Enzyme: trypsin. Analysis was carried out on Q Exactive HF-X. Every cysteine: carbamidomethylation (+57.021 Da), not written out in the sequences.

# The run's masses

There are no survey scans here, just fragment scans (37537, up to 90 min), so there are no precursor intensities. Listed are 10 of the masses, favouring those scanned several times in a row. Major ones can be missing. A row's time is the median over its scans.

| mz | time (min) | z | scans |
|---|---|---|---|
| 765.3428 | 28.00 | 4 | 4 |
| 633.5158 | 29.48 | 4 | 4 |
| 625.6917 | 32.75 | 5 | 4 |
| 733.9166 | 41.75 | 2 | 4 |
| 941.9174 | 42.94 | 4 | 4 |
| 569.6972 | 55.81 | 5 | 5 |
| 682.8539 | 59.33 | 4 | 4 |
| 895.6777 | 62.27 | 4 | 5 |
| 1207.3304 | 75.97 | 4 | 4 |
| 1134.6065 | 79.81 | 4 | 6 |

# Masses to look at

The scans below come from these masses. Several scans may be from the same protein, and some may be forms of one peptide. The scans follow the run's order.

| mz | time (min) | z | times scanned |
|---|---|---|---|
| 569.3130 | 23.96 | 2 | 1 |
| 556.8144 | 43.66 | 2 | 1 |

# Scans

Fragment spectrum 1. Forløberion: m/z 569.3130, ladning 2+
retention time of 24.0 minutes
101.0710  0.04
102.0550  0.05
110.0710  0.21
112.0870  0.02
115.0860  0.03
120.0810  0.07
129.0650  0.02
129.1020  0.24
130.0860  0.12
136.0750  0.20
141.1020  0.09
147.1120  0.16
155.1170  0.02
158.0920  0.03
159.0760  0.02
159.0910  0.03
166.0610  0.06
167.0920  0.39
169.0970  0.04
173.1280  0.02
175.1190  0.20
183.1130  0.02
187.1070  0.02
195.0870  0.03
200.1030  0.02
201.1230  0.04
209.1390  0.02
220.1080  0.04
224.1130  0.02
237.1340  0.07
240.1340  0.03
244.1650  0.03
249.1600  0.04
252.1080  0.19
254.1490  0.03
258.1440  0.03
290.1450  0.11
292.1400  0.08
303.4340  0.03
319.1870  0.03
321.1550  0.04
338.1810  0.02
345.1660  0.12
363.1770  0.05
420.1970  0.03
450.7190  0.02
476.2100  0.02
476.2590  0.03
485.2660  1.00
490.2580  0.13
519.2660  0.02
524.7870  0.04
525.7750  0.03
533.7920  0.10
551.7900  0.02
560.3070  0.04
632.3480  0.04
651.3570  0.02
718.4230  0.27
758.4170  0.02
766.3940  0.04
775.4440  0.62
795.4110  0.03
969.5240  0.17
Ranking: none found

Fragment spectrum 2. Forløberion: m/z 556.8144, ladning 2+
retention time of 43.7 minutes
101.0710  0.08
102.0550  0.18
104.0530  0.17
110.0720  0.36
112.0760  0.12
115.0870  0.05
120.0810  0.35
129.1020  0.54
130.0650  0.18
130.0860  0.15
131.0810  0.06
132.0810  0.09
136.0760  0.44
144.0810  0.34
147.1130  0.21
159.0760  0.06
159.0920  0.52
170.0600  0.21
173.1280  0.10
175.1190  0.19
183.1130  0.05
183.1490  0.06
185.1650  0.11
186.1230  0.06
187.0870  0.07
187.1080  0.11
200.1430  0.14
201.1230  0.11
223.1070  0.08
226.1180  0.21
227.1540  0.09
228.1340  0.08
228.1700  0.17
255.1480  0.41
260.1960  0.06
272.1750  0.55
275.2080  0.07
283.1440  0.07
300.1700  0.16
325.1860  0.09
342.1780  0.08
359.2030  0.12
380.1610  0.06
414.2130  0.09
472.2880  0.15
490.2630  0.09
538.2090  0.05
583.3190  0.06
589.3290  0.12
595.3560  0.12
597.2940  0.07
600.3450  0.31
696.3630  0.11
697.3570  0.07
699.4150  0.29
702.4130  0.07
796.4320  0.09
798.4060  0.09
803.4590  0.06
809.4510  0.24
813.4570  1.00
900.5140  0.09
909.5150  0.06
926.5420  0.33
Ranking:
1) WLNVQLSPR [0.99]
Assigned peaks:
y1 175.12
y2 272.18
y3 359.20
y4 472.29
y5 600.35
y6 699.42
y7 813.46
y8 926.54
b2 300.17
b3 414.21
y2-NH3 255.15
y3-NH3 342.18
y4-NH3²⁺ 228.13
y5-NH3 583.32
y7-NH3 796.43
y8-NH3 909.52
int. LS-CO 173.13
int. LS-H2O 183.11
int. LS 201.12
Imm-Q 101.07
Imm-W 159.09

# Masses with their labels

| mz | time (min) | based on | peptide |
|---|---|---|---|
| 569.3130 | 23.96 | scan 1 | unlabelled |
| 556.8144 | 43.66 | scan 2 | WLNVQLSPR |